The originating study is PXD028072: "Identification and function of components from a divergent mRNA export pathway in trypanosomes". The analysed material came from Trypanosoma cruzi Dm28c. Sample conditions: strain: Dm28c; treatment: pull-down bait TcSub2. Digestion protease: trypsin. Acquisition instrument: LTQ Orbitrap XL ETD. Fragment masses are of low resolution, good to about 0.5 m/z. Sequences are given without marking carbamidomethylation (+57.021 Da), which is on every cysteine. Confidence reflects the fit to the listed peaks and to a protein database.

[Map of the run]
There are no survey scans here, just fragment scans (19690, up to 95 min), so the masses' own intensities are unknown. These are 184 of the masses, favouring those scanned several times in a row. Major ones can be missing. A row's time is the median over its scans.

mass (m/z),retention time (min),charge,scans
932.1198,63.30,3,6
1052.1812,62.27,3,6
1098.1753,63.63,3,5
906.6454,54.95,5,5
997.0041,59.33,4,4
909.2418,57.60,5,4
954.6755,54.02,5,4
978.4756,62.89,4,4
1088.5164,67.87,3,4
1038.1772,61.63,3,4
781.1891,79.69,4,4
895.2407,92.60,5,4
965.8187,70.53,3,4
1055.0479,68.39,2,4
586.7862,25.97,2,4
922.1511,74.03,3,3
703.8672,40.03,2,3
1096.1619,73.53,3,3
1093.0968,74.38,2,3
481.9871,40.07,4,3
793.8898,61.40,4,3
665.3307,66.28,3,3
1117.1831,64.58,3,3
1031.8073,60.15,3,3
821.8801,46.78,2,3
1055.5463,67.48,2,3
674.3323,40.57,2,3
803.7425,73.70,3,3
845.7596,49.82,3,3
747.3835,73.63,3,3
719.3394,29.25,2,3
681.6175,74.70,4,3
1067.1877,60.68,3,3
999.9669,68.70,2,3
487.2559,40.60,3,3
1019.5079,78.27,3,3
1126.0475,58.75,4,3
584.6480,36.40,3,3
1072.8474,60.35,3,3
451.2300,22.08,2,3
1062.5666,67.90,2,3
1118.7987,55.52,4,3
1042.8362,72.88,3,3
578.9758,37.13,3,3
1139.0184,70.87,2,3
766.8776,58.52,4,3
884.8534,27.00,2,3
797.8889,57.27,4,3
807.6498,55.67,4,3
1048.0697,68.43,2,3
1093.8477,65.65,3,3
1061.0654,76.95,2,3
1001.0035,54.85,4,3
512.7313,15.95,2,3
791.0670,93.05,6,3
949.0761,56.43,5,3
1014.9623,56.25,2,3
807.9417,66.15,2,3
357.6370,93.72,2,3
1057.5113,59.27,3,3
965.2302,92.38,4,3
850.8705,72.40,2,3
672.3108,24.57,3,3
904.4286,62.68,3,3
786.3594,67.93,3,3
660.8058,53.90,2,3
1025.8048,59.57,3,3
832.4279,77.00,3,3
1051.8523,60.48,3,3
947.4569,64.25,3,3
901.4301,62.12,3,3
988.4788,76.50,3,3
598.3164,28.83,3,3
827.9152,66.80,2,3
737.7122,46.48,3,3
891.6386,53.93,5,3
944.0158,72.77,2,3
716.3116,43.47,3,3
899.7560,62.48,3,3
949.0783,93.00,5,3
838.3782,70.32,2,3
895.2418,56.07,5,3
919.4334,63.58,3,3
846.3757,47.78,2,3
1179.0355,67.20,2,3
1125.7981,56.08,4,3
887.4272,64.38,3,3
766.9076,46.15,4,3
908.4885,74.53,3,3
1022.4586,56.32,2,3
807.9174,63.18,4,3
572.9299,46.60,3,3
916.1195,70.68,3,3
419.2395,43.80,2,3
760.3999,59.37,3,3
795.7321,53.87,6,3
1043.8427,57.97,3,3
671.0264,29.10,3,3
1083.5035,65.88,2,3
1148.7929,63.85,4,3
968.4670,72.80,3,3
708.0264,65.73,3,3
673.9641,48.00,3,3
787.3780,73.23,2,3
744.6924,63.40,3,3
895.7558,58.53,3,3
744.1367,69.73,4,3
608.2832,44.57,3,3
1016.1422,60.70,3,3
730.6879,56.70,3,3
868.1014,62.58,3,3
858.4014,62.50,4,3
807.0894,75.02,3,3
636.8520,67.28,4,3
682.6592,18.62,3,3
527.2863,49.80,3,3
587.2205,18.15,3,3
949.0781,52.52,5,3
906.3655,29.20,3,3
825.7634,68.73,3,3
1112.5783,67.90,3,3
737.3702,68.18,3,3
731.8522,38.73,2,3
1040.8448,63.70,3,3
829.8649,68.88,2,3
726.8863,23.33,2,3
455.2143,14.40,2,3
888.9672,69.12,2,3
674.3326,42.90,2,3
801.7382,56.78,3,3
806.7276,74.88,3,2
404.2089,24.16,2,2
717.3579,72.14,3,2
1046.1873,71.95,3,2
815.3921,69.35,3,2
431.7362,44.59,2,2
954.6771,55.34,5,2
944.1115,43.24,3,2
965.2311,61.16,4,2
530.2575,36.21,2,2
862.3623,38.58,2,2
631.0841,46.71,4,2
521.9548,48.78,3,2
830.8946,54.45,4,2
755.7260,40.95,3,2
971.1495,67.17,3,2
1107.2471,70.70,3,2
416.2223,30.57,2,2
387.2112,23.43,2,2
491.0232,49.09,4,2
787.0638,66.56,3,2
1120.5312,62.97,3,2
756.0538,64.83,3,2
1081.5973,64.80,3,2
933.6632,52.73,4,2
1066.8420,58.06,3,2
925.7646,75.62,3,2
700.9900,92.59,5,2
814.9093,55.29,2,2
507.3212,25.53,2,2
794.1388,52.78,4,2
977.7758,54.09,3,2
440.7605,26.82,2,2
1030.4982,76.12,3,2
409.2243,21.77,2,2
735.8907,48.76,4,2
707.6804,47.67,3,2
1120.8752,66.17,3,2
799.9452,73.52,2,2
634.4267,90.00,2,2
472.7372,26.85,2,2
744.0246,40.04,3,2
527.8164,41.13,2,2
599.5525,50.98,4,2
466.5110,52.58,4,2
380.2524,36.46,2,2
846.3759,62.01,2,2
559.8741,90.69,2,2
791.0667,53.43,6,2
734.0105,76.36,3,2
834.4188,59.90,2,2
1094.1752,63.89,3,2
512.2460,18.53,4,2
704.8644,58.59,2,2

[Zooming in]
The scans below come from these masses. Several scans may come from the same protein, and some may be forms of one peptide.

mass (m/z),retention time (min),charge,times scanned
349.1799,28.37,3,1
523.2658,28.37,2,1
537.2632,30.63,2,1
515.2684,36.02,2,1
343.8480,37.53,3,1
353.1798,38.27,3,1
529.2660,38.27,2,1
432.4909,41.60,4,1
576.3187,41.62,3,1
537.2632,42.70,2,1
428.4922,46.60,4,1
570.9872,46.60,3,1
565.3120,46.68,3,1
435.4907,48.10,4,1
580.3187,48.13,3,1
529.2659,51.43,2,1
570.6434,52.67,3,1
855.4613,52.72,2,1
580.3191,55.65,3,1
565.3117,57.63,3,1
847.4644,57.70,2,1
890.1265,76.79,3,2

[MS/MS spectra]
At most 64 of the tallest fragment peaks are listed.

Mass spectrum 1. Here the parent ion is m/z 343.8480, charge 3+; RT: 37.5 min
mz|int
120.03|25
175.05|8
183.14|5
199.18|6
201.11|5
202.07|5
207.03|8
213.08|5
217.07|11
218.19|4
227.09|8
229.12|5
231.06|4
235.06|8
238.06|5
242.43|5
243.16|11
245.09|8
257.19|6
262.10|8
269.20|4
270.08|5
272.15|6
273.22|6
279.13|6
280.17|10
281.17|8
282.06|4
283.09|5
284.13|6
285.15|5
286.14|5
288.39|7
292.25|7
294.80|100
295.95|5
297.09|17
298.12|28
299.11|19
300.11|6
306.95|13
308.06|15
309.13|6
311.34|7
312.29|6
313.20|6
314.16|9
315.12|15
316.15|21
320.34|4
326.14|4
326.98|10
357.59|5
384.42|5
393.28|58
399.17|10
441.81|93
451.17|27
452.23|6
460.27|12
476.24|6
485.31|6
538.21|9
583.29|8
Fragment assignments:
immonium F	120.03
y1	175.05
a2	217.07
y2	262.10
y8^3+	294.80
b3-18	298.12
b3 or b6^2+	316.15
y7^2+	393.28
y3	399.17
y8^2+	441.81
y5	583.29
Candidate: FPAMAIHSR
P(correct): 99%

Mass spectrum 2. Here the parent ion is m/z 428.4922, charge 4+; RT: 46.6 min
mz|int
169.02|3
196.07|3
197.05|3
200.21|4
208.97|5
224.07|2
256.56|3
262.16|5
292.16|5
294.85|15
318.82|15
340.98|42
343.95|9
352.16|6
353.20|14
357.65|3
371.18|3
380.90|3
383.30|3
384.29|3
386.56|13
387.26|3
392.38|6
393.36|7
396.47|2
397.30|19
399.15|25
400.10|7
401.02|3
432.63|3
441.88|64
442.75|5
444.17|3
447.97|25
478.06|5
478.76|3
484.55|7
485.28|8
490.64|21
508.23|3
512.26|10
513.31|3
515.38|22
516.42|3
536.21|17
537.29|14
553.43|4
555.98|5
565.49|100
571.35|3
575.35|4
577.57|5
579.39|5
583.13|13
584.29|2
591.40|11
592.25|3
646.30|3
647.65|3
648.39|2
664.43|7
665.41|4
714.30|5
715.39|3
Relative to scan 1, this peptide measures about 681.42 Da heavier. Shared peaks include scan 1's y2, y3, y5, y8^2+ and y8^3+.
Fragment assignments:
y2	262.16
y8^3+	294.85
y9^3+	343.95
b3-17	353.20
y10^3+	386.56
y3	399.15
y3 13C	400.10
y8^2+	441.88
y12^3+	447.97
y4	512.26
y4 13C	513.31
y9^2+	515.38
b5-18	536.21
y5	583.13
y5 13C	584.29
b11-18^2+	591.40
y6	714.30
Candidate: QLQALKFPAMAIHSR
P(correct): 99%

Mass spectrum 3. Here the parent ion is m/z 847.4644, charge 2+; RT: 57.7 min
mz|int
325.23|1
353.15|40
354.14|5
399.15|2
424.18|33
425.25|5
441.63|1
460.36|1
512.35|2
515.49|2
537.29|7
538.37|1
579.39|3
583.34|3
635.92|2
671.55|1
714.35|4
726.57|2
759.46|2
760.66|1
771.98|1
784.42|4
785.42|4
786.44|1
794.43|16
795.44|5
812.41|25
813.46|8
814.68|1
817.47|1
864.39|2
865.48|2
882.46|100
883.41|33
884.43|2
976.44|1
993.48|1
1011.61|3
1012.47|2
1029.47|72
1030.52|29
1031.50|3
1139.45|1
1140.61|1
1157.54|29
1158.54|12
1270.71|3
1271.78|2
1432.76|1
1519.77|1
Relative to scan 2, the neutral mass is about 17.03 Da lighter. The peaks in common include that scan's y3, y4, y5 and y6.
Fragment assignments:
b3	353.15
b3 13C	354.14
y3	399.15
b4	424.18
b4 13C	425.25
y4	512.35
b5	537.29
b5 13C	538.37
y10^2+	579.39
y5	583.34
y11^2+	635.92
y6	714.35
a7	784.42
y7	785.42
y7 13C	786.44
b7-18	794.43
b7	812.41
b7 13C	813.46
y8-18	864.39
y8-17	865.48
y8	882.46
y8 13C	883.41
y9-18	1011.61
y9	1029.47
y9 13C	1030.52
y10	1157.54
y10 13C	1158.54
y11	1270.71
y11 13C	1271.78
b13	1432.76
b14	1519.77
Candidate: [-17.0265]-QLQALKFPAMAIHSR
P(correct): 99%

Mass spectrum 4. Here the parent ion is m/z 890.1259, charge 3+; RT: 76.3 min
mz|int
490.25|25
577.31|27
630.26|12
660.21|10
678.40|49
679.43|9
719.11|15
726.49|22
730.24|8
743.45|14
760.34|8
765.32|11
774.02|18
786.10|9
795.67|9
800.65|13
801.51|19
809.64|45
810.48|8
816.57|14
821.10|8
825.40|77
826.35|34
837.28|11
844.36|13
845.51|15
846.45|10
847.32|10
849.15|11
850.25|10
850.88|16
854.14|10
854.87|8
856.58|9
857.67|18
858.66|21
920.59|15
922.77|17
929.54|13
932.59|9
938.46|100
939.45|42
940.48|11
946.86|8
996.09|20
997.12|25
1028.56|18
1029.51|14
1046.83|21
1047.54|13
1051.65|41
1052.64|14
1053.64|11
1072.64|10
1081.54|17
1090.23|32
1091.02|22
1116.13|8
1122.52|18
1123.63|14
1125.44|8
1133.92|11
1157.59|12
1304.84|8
Fragment assignments:
y4	490.25
y5	577.31
b5	630.26
y6	678.40
y6 13C	679.43
b6	743.45
b13^2+	774.02
b14^2+	809.64
y14^2+	821.10
y7	825.40
y7 13C	826.35
b16^2+	922.77
b8	929.54
y8	938.46
y8 13C	939.45
b17^2+	996.09
b9	1028.56
b9 13C	1029.51
b18^2+	1046.83
y9	1051.65
y9 13C	1052.64
b19^2+	1090.23
y10	1122.52
y10 13C	1123.63
b20^2+ or y20^2+	1133.92
b10	1157.59
Candidate: KLCDILDAVEFNQAIIFTSSVER
P(correct): 99%

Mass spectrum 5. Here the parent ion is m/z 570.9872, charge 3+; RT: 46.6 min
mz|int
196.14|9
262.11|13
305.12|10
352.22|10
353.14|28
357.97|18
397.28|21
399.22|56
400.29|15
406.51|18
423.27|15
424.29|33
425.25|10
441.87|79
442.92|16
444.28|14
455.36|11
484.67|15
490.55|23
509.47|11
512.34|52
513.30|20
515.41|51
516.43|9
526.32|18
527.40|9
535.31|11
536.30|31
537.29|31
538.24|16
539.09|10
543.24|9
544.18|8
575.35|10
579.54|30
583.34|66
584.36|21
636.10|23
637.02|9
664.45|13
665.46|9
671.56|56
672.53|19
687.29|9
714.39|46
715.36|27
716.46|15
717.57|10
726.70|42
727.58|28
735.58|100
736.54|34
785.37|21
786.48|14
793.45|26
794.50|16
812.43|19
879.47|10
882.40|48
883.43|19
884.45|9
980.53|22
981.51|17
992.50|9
The same neutral mass as scan 2, at another charge and at about the same time. Recurring here: that scan's y2, y3, y4, y5, y6, y8^2+ and y9^2+.
Fragment assignments:
y2	262.11
b3-18	352.22
b3-17	353.14
y3	399.22
y3 13C	400.29
b4-18	423.27
y11^3+ or b4-17	424.29
y8^2+	441.87
y4	512.34
y4 13C	513.30
y9^2+	515.41
a5	526.32
b5-18	536.30
y10^2+	579.54
y5	583.34
y5 13C	584.36
y11^2+	636.10
b6-18	664.45
y12^2+	671.56
y6	714.39
y6 13C	715.36
y13^2+	735.58
y7	785.37
y8	882.40
y8 13C	883.43
Candidate: QLQALKFPAMAIHSR
P(correct): 99%

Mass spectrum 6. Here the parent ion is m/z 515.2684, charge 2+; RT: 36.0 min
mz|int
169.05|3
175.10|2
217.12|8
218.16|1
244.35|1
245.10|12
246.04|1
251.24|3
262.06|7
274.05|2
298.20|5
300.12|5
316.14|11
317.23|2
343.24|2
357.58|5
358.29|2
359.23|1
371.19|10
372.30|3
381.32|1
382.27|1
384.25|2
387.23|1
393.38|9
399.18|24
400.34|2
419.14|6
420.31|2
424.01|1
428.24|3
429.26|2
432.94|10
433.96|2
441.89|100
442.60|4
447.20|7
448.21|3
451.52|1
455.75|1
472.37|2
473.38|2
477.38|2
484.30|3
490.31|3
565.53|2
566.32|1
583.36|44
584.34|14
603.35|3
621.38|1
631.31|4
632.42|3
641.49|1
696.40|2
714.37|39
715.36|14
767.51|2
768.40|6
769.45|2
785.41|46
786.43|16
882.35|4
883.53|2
Same neutral mass as scan 1, in a different charge state, but 2 min earlier. Recurring here: that scan's y1, y2, y3, y5, y7^2+ and y8^2+.
Fragment assignments:
y1	175.10
a2	217.12
b2	245.10
y2	262.06
b3-18	298.20
b3	316.14
y7^2+	393.38
y3	399.18
y3 13C	400.34
y8-18^2+	432.94
y8^2+	441.89
b4	447.20
b4 13C	448.21
a5	490.31
y5	583.36
y5 13C	584.34
a6	603.35
b6	631.31
y6-18	696.40
y6	714.37
y6 13C	715.36
y7	785.41
y7 13C	786.43
y8	882.35
y8 13C	883.53
Candidate: FPAMAIHSR
P(correct): 99%

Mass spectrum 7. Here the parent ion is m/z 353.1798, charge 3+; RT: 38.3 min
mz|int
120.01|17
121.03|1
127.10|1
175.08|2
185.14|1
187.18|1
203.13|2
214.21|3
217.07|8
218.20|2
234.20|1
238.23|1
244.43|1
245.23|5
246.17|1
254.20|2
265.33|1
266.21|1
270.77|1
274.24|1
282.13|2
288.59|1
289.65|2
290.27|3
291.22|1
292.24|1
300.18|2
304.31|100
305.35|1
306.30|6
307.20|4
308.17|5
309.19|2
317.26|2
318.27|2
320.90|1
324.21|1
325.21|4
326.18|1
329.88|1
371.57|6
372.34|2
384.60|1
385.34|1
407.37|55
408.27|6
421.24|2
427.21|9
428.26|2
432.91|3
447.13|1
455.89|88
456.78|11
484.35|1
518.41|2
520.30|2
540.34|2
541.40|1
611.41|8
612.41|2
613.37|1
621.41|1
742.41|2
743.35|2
Relative to scan 6, the neutral mass is about 28.00 Da heavier. Shared peaks include scan 6's b2 and y1. Moved by the same mass, divided by the ion's charge: that scan's y2 to 290.27, y3 to 427.21, y5 to 611.41, y7^2+ to 407.37, y8^2+ to 455.89.
Fragment assignments:
immonium F	120.01
y1	175.08
y3^2+	214.21
b2	245.23
y2	290.27
y8^3+	304.31
y5^2+	306.30
y7^2+	407.37
y3	427.21
y3 13C	428.26
y8^2+	455.89
y4	540.34
y5	611.41
y5 13C	612.41
Candidate: FPAMAIHS[+27.9949]R
P(correct): 80%

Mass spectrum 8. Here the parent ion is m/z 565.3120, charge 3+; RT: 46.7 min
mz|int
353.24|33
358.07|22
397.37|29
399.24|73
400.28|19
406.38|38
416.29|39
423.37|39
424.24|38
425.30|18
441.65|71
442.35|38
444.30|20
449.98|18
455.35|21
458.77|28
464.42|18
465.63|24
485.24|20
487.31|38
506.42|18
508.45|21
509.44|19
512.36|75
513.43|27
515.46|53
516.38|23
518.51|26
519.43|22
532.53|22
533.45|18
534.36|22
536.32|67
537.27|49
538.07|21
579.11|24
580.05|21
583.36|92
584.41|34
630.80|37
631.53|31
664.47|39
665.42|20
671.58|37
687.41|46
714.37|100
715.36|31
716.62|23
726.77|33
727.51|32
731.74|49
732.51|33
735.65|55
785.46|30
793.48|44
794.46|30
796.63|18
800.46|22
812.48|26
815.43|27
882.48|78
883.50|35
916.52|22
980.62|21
Same neutral mass as scan 3, at another charge, but 11 min earlier. Recurring here: scan 3's b3, b7, y3, y4, y5, y6, y7 and y8.
Fragment assignments:
b3	353.24
y3	399.24
y3 13C	400.28
y8^2+	441.65
b8^2+	455.35
y4	512.36
y4 13C	513.43
y9^2+	515.46
y5	583.36
y5 13C	584.41
y12^2+	671.58
y6	714.37
y6 13C	715.36
y13^2+	735.65
y7	785.46
b7	812.48
y8	882.48
y8 13C	883.50
b9	980.62
Candidate: [-17.0265]-QLQALKFPAMAIHSR
P(correct): 99%

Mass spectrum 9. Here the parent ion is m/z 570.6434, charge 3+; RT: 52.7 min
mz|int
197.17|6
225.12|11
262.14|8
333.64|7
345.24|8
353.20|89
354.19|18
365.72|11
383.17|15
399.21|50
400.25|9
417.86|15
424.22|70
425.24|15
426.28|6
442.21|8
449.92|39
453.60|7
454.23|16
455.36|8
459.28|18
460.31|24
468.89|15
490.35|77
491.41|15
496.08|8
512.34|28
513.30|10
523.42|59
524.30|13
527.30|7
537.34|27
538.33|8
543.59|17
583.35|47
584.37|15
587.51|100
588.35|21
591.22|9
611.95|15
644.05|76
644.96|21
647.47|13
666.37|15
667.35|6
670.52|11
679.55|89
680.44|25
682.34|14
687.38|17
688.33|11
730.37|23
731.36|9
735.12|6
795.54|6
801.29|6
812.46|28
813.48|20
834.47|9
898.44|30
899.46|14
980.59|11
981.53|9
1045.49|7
Relative to scan 3, this peptide measures about 15.99 Da heavier. Shared peaks include that scan's b3, b4, b5, b7, y3, y4 and y5. Moved by the same mass, divided by the ion's charge: that scan's y6 to 730.37, y7 to 801.29, y8 to 898.44, y9 to 1045.49, y10^2+ to 587.51.
Fragment assignments:
a2	197.17
b2	225.12
y2	262.14
b3	353.20
b3 13C	354.19
y6^2+	365.72
y3	399.21
y3 13C	400.25
b4	424.22
b4 13C	425.24
y8^2+	449.92
y12^3+	453.60
y4	512.34
y4 13C	513.30
y9^2+	523.42
b5	537.34
b5 13C	538.33
y5	583.35
y5 13C	584.37
y10^2+	587.51
y11^2+	644.05
b12-18^2+ or b6-18	647.47
y12-18^2+	670.52
y12^2+	679.55
y6	730.37
y6 13C	731.36
b7-17	795.54
y7	801.29
b7	812.46
y8	898.44
y8 13C	899.46
b9	980.59
b9 13C	981.53
y9	1045.49
Candidate: [-17.0265]-QLQALKFPAM[+15.9949]AIHSR
P(correct): 99%

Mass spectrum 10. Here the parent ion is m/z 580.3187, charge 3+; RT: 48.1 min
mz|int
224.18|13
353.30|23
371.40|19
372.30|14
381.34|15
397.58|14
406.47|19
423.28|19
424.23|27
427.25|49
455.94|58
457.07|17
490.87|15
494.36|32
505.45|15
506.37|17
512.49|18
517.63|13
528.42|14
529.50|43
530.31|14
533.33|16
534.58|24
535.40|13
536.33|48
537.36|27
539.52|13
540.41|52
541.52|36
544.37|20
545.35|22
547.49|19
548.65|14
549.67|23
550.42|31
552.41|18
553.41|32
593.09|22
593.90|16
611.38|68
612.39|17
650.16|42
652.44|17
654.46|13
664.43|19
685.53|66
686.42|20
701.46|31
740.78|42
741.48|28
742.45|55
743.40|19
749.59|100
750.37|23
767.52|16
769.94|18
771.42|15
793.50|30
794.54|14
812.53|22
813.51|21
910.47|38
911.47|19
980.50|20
Against scan 5, this peptide measures about 27.99 Da heavier. Moved by the same mass: that scan's y3 to 427.25, y4 to 540.41, y5 to 611.38, y6 to 742.45, y8 to 910.47.
Fragment assignments:
b2-18	224.18
b3-17 or y9^3+	353.30
b4-18	423.28
b4-17	424.23
y3	427.25
y8^2+	455.94
y9^2+	529.50
b5-18	536.33
y4	540.41
y5	611.38
y5 13C	612.39
y11^2+	650.16
a6	654.46
b6-18	664.43
y12^2+	685.53
y6	742.45
y6 13C	743.40
y13^2+	749.59
y8	910.47
y8 13C	911.47
Candidate: QLQALKFPAMAIHS[+27.9949]R
P(correct): 85%

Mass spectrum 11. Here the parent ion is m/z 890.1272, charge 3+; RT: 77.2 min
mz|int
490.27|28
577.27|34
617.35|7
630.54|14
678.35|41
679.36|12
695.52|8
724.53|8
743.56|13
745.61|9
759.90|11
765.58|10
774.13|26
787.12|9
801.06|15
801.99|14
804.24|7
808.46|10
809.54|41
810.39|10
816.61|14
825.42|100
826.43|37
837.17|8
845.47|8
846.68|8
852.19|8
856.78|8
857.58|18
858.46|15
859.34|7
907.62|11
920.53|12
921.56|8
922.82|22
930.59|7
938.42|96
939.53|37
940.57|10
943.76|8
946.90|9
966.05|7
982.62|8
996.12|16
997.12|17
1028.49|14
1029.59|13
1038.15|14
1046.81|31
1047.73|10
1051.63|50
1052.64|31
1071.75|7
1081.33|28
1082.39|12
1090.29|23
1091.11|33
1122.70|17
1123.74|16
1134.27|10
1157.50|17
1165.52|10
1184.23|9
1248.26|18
Same precursor as scan 4. Shared peaks include that scan's b19^2+, y4, y5, y6, y7, y8, y9 and y10.
Fragment assignments:
y4	490.27
y5	577.27
y6	678.35
y6 13C	679.36
b6	743.56
b13^2+	774.13
b14^2+	809.54
y7	825.42
y7 13C	826.43
y8-18	920.53
b16^2+	922.82
y8	938.42
y8 13C	939.53
b17^2+	996.12
b9	1028.49
b18^2+	1046.81
y9	1051.63
y9 13C	1052.64
b19^2+	1090.29
y10	1122.70
y20^2+	1134.27
b10	1157.50
Candidate: KLCDILDAVEFNQAIIFTSSVER
P(correct): 99%

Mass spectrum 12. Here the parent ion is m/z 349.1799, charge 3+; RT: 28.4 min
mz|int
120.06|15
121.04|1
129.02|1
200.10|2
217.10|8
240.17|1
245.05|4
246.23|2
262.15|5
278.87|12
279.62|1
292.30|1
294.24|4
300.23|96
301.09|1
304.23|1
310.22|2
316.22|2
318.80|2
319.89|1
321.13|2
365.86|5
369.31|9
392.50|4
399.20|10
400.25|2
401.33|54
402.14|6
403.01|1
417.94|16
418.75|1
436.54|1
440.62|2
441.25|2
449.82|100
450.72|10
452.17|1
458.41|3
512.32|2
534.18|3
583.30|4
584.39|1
Compared with scan 6, this peptide measures about 16.00 Da heavier. Recurring here: scan 6's y2, y3 and y5. Shifted by that mass, divided by the ion's charge: scan 6's y7^2+ to 401.33, y8^2+ to 449.82.
Fragment assignments:
immonium F	120.06
y3^2+	200.10
a2	217.10
y2	262.15
y8^3+	300.23
y6^2+	365.86
y3	399.20
y3 13C	400.25
y7^2+	401.33
y8^2+	449.82
y4	512.32
b5	534.18
y5	583.30
y5 13C	584.39
Candidate: FPAM[+15.9949]AIHSR
P(correct): 99%

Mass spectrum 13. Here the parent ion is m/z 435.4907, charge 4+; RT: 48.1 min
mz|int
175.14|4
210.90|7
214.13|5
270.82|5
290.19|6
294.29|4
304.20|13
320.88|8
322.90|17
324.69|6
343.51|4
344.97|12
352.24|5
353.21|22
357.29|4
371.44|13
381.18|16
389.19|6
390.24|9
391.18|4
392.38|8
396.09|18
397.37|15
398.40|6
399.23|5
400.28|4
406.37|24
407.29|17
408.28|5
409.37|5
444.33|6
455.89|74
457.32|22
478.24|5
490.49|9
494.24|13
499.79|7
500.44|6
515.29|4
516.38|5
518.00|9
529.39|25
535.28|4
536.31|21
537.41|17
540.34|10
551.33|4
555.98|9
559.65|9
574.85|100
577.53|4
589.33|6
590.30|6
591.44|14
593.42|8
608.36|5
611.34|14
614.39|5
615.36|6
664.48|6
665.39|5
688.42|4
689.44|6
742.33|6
The same neutral mass as scan 10, at another charge and at about the same time. Recurring here: scan 10's y4, y5, y6, y8^2+ and y9^2+.
Fragment assignments:
y1	175.14
y2	290.19
b3-18	352.24
b3-17 or y9^3+	353.21
y10^3+	396.09
b7-18^2+	406.37
y8^2+	455.89
b9-18^2+	490.49
y9^2+	529.39
b5-18	536.31
y4	540.34
b10-18^2+	555.98
b11-18^2+	591.44
y10^2+	593.42
y5	611.34
y6	742.33
Candidate: QLQALKFPAMAIHS[+27.9949]R
P(correct): 85%

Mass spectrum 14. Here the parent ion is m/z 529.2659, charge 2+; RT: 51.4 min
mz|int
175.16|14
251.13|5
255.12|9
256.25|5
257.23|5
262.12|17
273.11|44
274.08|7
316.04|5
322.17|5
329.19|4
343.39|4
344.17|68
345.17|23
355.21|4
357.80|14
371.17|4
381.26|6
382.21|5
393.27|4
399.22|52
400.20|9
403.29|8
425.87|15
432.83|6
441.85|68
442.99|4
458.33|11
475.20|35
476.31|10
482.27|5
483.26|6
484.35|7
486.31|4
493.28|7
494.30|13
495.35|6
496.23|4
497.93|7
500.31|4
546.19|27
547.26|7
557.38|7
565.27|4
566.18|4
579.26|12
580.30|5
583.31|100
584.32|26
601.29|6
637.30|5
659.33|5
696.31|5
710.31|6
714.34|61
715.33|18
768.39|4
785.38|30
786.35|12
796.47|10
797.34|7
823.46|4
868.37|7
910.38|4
Against scan 6, this peptide measures about 27.99 Da heavier. Shared peaks include that scan's y1, y2, y3, y5, y6, y7, y7^2+ and y8^2+. Moved by the same mass: that scan's b2 to 273.11, b3 to 344.17, b4 to 475.20, b6 to 659.33.
Fragment assignments:
y1	175.16
b2-18	255.12
y2	262.12
b2	273.11
b3	344.17
y6^2+	357.80
y3-18	381.26
y7^2+	393.27
y3	399.22
y3 13C	400.20
y8^2+	441.85
b4	475.20
b4 13C	476.31
y4-18	494.30
b5	546.19
b5 13C	547.26
y5-18	565.27
y5	583.31
y5 13C	584.32
b6	659.33
y6-18	696.31
y6	714.34
y6 13C	715.33
y7	785.38
y7 13C	786.35
b7	796.47
Candidate: [+27.9949]-FPAMAIHSR
P(correct): 90%

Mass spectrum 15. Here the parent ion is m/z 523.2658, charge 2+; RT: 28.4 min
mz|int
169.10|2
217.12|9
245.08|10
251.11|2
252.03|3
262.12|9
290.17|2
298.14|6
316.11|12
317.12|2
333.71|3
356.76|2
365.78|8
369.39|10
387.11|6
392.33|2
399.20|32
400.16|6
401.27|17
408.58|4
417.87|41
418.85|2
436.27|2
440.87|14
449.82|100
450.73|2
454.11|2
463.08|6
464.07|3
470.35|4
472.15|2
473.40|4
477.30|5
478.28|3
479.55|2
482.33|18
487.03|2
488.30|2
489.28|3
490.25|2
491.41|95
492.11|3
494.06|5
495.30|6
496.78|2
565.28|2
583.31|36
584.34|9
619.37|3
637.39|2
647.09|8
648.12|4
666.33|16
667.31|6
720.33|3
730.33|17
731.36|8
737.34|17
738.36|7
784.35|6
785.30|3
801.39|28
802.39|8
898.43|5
Same neutral mass as scan 12, in a different charge state and at about the same time. Shared peaks include that scan's y2, y3, y5, y6^2+, y7^2+ and y8^2+.
Fragment assignments:
a2	217.12
b2	245.08
y2	262.12
b3-18	298.14
b3	316.11
y6^2+	365.78
y3	399.20
y3 13C	400.16
y7^2+	401.27
y8-18^2+	440.87
y8^2+	449.82
b4	463.08
y4-17	495.30
y5-18	565.28
y5	583.31
y5 13C	584.34
y6	730.33
y6 13C	731.36
y7	801.39
y7 13C	802.39
y8	898.43
Candidate: FPAM[+15.9949]AIHSR
P(correct): 99%

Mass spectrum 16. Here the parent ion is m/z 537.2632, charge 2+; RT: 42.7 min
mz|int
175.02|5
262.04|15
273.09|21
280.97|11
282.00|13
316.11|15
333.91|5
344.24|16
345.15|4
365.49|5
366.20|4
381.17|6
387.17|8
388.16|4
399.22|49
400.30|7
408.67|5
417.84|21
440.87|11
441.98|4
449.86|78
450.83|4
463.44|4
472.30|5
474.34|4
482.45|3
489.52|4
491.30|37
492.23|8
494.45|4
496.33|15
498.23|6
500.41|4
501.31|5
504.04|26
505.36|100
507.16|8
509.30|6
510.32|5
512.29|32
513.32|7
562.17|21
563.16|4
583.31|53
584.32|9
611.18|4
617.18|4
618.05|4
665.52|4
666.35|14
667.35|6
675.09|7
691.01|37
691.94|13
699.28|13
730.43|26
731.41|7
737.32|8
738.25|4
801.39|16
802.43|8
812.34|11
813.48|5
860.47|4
Against scan 14, this peptide measures about 15.99 Da heavier. The peaks in common include scan 14's b2, b3, y1, y2, y3 and y5. Shifted by that mass: that scan's b4 to 491.30, b5 to 562.17, b7 to 812.34, y6 to 730.43, y7 to 801.39.
Fragment assignments:
y1	175.02
y2	262.04
b2	273.09
a3	316.11
b3	344.24
y3-18	381.17
y3	399.22
y3 13C	400.30
y8-18^2+	440.87
y8^2+	449.86
b4	491.30
b4 13C	492.23
y4	512.29
y4 13C	513.32
b5	562.17
b5 13C	563.16
y5	583.31
y5 13C	584.32
y6	730.43
y6 13C	731.41
y7	801.39
y7 13C	802.43
b7	812.34
b7 13C	813.48
Candidate: [+27.9949]-FPAM[+15.9949]AIHSR
P(correct): 90%

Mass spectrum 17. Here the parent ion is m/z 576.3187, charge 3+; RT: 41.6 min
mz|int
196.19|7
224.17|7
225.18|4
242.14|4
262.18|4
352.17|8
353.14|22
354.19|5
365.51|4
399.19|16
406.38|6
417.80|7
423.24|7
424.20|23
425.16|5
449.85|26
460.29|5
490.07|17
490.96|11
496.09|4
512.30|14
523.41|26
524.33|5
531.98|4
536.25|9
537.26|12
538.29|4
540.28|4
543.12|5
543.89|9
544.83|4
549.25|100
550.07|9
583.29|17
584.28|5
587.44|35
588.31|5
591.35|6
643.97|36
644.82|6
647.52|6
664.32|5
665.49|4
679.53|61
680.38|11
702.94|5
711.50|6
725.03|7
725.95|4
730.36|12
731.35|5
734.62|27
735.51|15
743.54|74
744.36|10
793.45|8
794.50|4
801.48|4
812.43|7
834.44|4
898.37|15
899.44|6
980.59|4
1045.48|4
Against scan 5, the neutral mass is about 15.99 Da heavier. Shared peaks include scan 5's y2, y3, y4 and y5. Shifted by that mass, divided by the ion's charge: scan 5's y6 to 730.36, y7 to 801.48, y8 to 898.37, y8^2+ to 449.85, y9^2+ to 523.41.
Fragment assignments:
b2-18	224.17
b2	242.14
y2	262.18
b3-18	352.17
b3-17	353.14
b3-17 13C	354.19
y3	399.19
b4-18	423.24
b4-17	424.20
b4-17 13C	425.16
y8^2+	449.85
y4	512.30
y9^2+	523.41
b5-18	536.25
b5-17	537.26
b5-17 13C	538.29
y5	583.29
y5 13C	584.28
y10^2+	587.44
y11^2+	643.97
y12^2+	679.53
y6	730.36
y6 13C	731.35
y13-18^2+	734.62
y13^2+	743.54
y7	801.48
b7-17	812.43
y8	898.37
y8 13C	899.44
y9	1045.48
Candidate: QLQALKFPAM[+15.9949]AIHSR
P(correct): 99%

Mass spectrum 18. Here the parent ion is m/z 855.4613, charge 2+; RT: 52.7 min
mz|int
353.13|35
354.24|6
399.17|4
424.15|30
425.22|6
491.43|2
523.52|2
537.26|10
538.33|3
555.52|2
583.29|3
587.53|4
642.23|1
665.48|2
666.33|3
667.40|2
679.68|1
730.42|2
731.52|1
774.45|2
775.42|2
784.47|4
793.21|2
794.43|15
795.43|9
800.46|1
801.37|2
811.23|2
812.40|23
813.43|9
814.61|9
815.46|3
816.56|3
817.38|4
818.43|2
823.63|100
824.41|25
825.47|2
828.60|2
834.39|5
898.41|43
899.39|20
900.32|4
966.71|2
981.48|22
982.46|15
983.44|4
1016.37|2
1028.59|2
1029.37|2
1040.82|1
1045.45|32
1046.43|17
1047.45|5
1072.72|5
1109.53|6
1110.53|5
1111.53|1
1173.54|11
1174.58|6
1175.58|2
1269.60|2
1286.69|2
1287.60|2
The same neutral mass as scan 9, at another charge and at about the same time. The peaks in common include that scan's b4, b5, b7, y3, y5, y6, y8 and y9.
Fragment assignments:
b3	353.13
b3 13C	354.24
y3	399.17
b4	424.15
b4 13C	425.22
b5	537.26
b5 13C	538.33
y5	583.29
y6	730.42
b7-18	794.43
b7-18 13C	795.43
b7	812.40
b7 13C	813.43
y8	898.41
y8 13C	899.39
y9-17	1028.59
y9	1045.45
y9 13C	1046.43
b10-18	1109.53
y10	1173.54
y10 13C	1174.58
Candidate: [-17.0265]-QLQALKFPAM[+15.9949]AIHSR
P(correct): 99%

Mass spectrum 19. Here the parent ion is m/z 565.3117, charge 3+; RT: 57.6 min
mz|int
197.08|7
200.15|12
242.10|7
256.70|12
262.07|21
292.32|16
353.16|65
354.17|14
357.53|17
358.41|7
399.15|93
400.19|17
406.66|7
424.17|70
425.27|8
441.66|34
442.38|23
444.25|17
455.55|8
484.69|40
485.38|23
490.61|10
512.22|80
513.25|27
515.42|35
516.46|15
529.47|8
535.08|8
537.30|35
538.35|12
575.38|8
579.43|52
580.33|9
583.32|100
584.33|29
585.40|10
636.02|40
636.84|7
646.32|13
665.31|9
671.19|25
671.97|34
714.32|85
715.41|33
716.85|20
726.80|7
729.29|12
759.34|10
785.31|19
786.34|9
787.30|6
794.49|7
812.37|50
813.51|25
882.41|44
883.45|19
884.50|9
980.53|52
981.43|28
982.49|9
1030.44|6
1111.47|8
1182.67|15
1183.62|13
The same precursor as scan 8, but 11 min later. Recurring here: scan 8's y4, y5, y6, y7, y8, y8^2+, y9^2+ and y12^2+.
Fragment assignments:
a2	197.08
y3^2+	200.15
y4^2+ or y7-18^3+	256.70
y2	262.07
y5^2+	292.32
b3	353.16
b3 13C	354.17
y3	399.15
y3 13C	400.19
b7^2+	406.66
b4	424.17
b4 13C	425.27
y8^2+	441.66
b8^2+	455.55
b9^2+ or y13^3+	490.61
y4	512.22
y4 13C	513.25
y9^2+	515.42
b5	537.30
b5 13C	538.35
y10^2+	579.43
y5	583.32
y5 13C	584.33
y11^2+	636.02
b6	665.31
y12^2+	671.19
y6	714.32
y6 13C	715.41
b13^2+	716.85
y7	785.31
y7 13C	786.34
b7-18	794.49
b7	812.37
b7 13C	813.51
y8	882.41
y8 13C	883.45
b9	980.53
b9 13C	981.43
b10	1111.47
b11	1182.67
b11 13C	1183.62
Candidate: [-17.0265]-QLQALKFPAMAIHSR
P(correct): 99%

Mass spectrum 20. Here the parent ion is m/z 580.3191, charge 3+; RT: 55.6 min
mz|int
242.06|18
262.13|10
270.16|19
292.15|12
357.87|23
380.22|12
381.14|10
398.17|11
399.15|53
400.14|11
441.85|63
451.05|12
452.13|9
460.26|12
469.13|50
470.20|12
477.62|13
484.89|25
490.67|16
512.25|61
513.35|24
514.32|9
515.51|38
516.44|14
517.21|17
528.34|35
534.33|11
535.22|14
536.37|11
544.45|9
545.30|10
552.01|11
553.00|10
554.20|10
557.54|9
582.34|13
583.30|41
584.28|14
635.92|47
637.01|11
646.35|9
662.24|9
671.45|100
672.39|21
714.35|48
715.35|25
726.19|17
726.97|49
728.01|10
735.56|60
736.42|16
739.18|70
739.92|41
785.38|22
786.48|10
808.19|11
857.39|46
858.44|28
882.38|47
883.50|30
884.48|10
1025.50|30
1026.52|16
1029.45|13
Compared with scan 5, the neutral mass is about 28.00 Da heavier. The peaks in common include that scan's y6, y7, y8, y8^2+, y9^2+, y11^2+, y12^2+ and y13^2+.
Fragment assignments:
a2	242.06
y2	262.13
b2	270.16
y6^2+	357.87
b3	398.17
y3	399.15
y3 13C	400.14
y8^2+	441.85
b4	469.13
b4 13C	470.20
b8^2+	477.62
y4	512.25
y9^2+	515.51
y14^3+	528.34
b5	582.34
y5	583.30
y5 13C	584.28
y11^2+	635.92
y12^2+	671.45
y6	714.35
y6 13C	715.35
y13^2+	735.56
b13^2+	739.18
y7	785.38
y7 13C	786.48
b7	857.39
b7 13C	858.44
y8	882.38
y8 13C	883.50
b9	1025.50
b9 13C	1026.52
y9	1029.45
Candidate: [+27.9949]-QLQALKFPAMAIHSR
P(correct): 85%

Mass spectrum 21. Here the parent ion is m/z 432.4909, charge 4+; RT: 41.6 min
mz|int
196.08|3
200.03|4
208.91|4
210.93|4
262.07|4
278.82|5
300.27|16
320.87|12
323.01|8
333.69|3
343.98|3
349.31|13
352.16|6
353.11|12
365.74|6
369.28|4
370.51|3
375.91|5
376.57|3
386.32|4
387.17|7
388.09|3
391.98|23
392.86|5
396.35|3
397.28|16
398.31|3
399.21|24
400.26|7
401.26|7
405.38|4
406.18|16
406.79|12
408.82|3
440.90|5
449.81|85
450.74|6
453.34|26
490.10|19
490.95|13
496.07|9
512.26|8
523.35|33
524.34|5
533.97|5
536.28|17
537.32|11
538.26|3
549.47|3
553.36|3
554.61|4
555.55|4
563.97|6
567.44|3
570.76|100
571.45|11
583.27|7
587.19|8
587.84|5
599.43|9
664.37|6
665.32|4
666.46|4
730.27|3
Same neutral mass as scan 17, at another charge and at about the same time. Recurring here: that scan's y3, y4, y5, y6, y8^2+ and y9^2+.
Fragment assignments:
y8^3+	300.27
y9^3+	349.31
b3-17	353.11
y3	399.21
y3 13C	400.26
y8^2+	449.81
y12^3+	453.34
y13^3+	496.07
y4	512.26
y9^2+	523.35
b5-18	536.28
y5	583.27
b11-18^2+	599.43
y6	730.27
Candidate: QLQALKFPAM[+15.9949]AIHSR
P(correct): 99%

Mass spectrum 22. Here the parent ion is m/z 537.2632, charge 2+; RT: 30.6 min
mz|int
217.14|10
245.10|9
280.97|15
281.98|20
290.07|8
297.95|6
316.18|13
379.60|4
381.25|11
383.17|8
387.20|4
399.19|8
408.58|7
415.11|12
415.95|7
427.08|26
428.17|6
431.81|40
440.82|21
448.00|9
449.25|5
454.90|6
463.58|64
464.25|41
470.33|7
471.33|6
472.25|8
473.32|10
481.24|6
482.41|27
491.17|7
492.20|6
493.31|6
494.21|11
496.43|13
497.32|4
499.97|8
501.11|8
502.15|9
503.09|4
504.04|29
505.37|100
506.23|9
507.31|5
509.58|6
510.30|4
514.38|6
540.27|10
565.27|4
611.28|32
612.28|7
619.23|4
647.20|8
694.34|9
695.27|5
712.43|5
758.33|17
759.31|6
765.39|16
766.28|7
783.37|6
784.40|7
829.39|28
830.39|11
Against scan 12, the neutral mass is about 27.99 Da heavier. Moved by the same mass, divided by the ion's charge: that scan's y2 to 290.07, y3 to 427.08, y4 to 540.27, y5 to 611.28, y7^2+ to 415.11.
Fragment assignments:
a2	217.14
b2	245.10
y2	290.07
b3	316.18
y7^2+	415.11
y3	427.08
y3 13C	428.17
y8^2+	463.58
y4	540.27
y5	611.28
y5 13C	612.28
y6	758.33
y6 13C	759.31
b7	784.40
y7	829.39
y7 13C	830.39
Candidate: FPAM[+15.9949]AIHS[+27.9949]R
P(correct): 90%

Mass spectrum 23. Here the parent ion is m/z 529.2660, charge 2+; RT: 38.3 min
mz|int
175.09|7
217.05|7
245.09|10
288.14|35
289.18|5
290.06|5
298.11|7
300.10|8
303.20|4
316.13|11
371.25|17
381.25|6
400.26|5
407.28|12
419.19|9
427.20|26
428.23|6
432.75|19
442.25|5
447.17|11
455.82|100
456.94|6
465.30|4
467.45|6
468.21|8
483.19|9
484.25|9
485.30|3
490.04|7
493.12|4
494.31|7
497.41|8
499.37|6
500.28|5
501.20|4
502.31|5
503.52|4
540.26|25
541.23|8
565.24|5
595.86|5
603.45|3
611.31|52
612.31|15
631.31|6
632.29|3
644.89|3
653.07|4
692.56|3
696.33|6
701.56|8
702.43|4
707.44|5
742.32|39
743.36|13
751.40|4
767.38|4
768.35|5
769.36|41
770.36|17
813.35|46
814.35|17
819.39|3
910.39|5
Compared with scan 22, this peptide measures about 15.99 Da lighter. The peaks in common include that scan's b2, b3, y3, y4 and y5. Shifted by that mass, divided by the ion's charge: scan 22's b7 to 768.35, y6 to 742.32, y7 to 813.35, y7^2+ to 407.28, y8^2+ to 455.82.
Fragment assignments:
y1	175.09
a2	217.05
b2	245.09
a3	288.14
b3-18	298.11
b3	316.13
y7^2+	407.28
a4	419.19
y3	427.20
y3 13C	428.23
b4	447.17
y8^2+	455.82
y4	540.26
y4 13C	541.23
y5	611.31
y5 13C	612.31
b6	631.31
y6	742.32
y6 13C	743.36
b7	768.35
y7	813.35
y7 13C	814.35
y8	910.39
Candidate: FPAMAIHS[+27.9949]R
P(correct): 90%

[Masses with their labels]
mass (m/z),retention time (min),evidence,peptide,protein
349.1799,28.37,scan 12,FPAM[+15.9949]AIHSR,RNA helicase (V5B1V6)
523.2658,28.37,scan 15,FPAM[+15.9949]AIHSR,RNA helicase (V5B1V6)
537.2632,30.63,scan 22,FPAM[+15.9949]AIHS[+27.9949]R,RNA helicase (V5B1V6)
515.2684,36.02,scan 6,FPAMAIHSR,RNA helicase (V5B1V6)
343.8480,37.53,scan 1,FPAMAIHSR,RNA helicase (V5B1V6)
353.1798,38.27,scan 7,FPAMAIHS[+27.9949]R (uncertain),"RNA helicase (V5B1V6), if the peptide is right"
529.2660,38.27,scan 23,FPAMAIHS[+27.9949]R,RNA helicase (V5B1V6)
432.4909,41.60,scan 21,QLQALKFPAM[+15.9949]AIHSR,RNA helicase (V5B1V6)
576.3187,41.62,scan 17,QLQALKFPAM[+15.9949]AIHSR,RNA helicase (V5B1V6)
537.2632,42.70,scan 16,[+27.9949]-FPAM[+15.9949]AIHSR,RNA helicase (V5B1V6)
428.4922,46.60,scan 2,QLQALKFPAMAIHSR,RNA helicase (V5B1V6)
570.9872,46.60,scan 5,QLQALKFPAMAIHSR,RNA helicase (V5B1V6)
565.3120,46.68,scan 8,[-17.0265]-QLQALKFPAMAIHSR,RNA helicase (V5B1V6)
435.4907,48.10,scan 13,QLQALKFPAMAIHS[+27.9949]R,RNA helicase (V5B1V6)
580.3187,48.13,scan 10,QLQALKFPAMAIHS[+27.9949]R,RNA helicase (V5B1V6)
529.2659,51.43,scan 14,[+27.9949]-FPAMAIHSR,RNA helicase (V5B1V6)
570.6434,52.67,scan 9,[-17.0265]-QLQALKFPAM[+15.9949]AIHSR,RNA helicase (V5B1V6)
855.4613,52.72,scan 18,[-17.0265]-QLQALKFPAM[+15.9949]AIHSR,RNA helicase (V5B1V6)
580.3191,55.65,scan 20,[+27.9949]-QLQALKFPAMAIHSR,RNA helicase (V5B1V6)
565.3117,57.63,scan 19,[-17.0265]-QLQALKFPAMAIHSR,RNA helicase (V5B1V6)
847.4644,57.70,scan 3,[-17.0265]-QLQALKFPAMAIHSR,RNA helicase (V5B1V6)
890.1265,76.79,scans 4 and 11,KLCDILDAVEFNQAIIFTSSVER,RNA helicase (V5B1V6)

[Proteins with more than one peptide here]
- Scans 1, 2, 3, 4, 5, 6, 8, 9, 10, 11, 12, 13, 14, 15, 16, 17, 18, 19, 20, 21, 22 and 23: 3 peptides of RNA helicase (TCDM_04204, V5B1V6). These scans cover residues 273-295 and 302-316 of its 436 residues. Scan 7 may belong here too.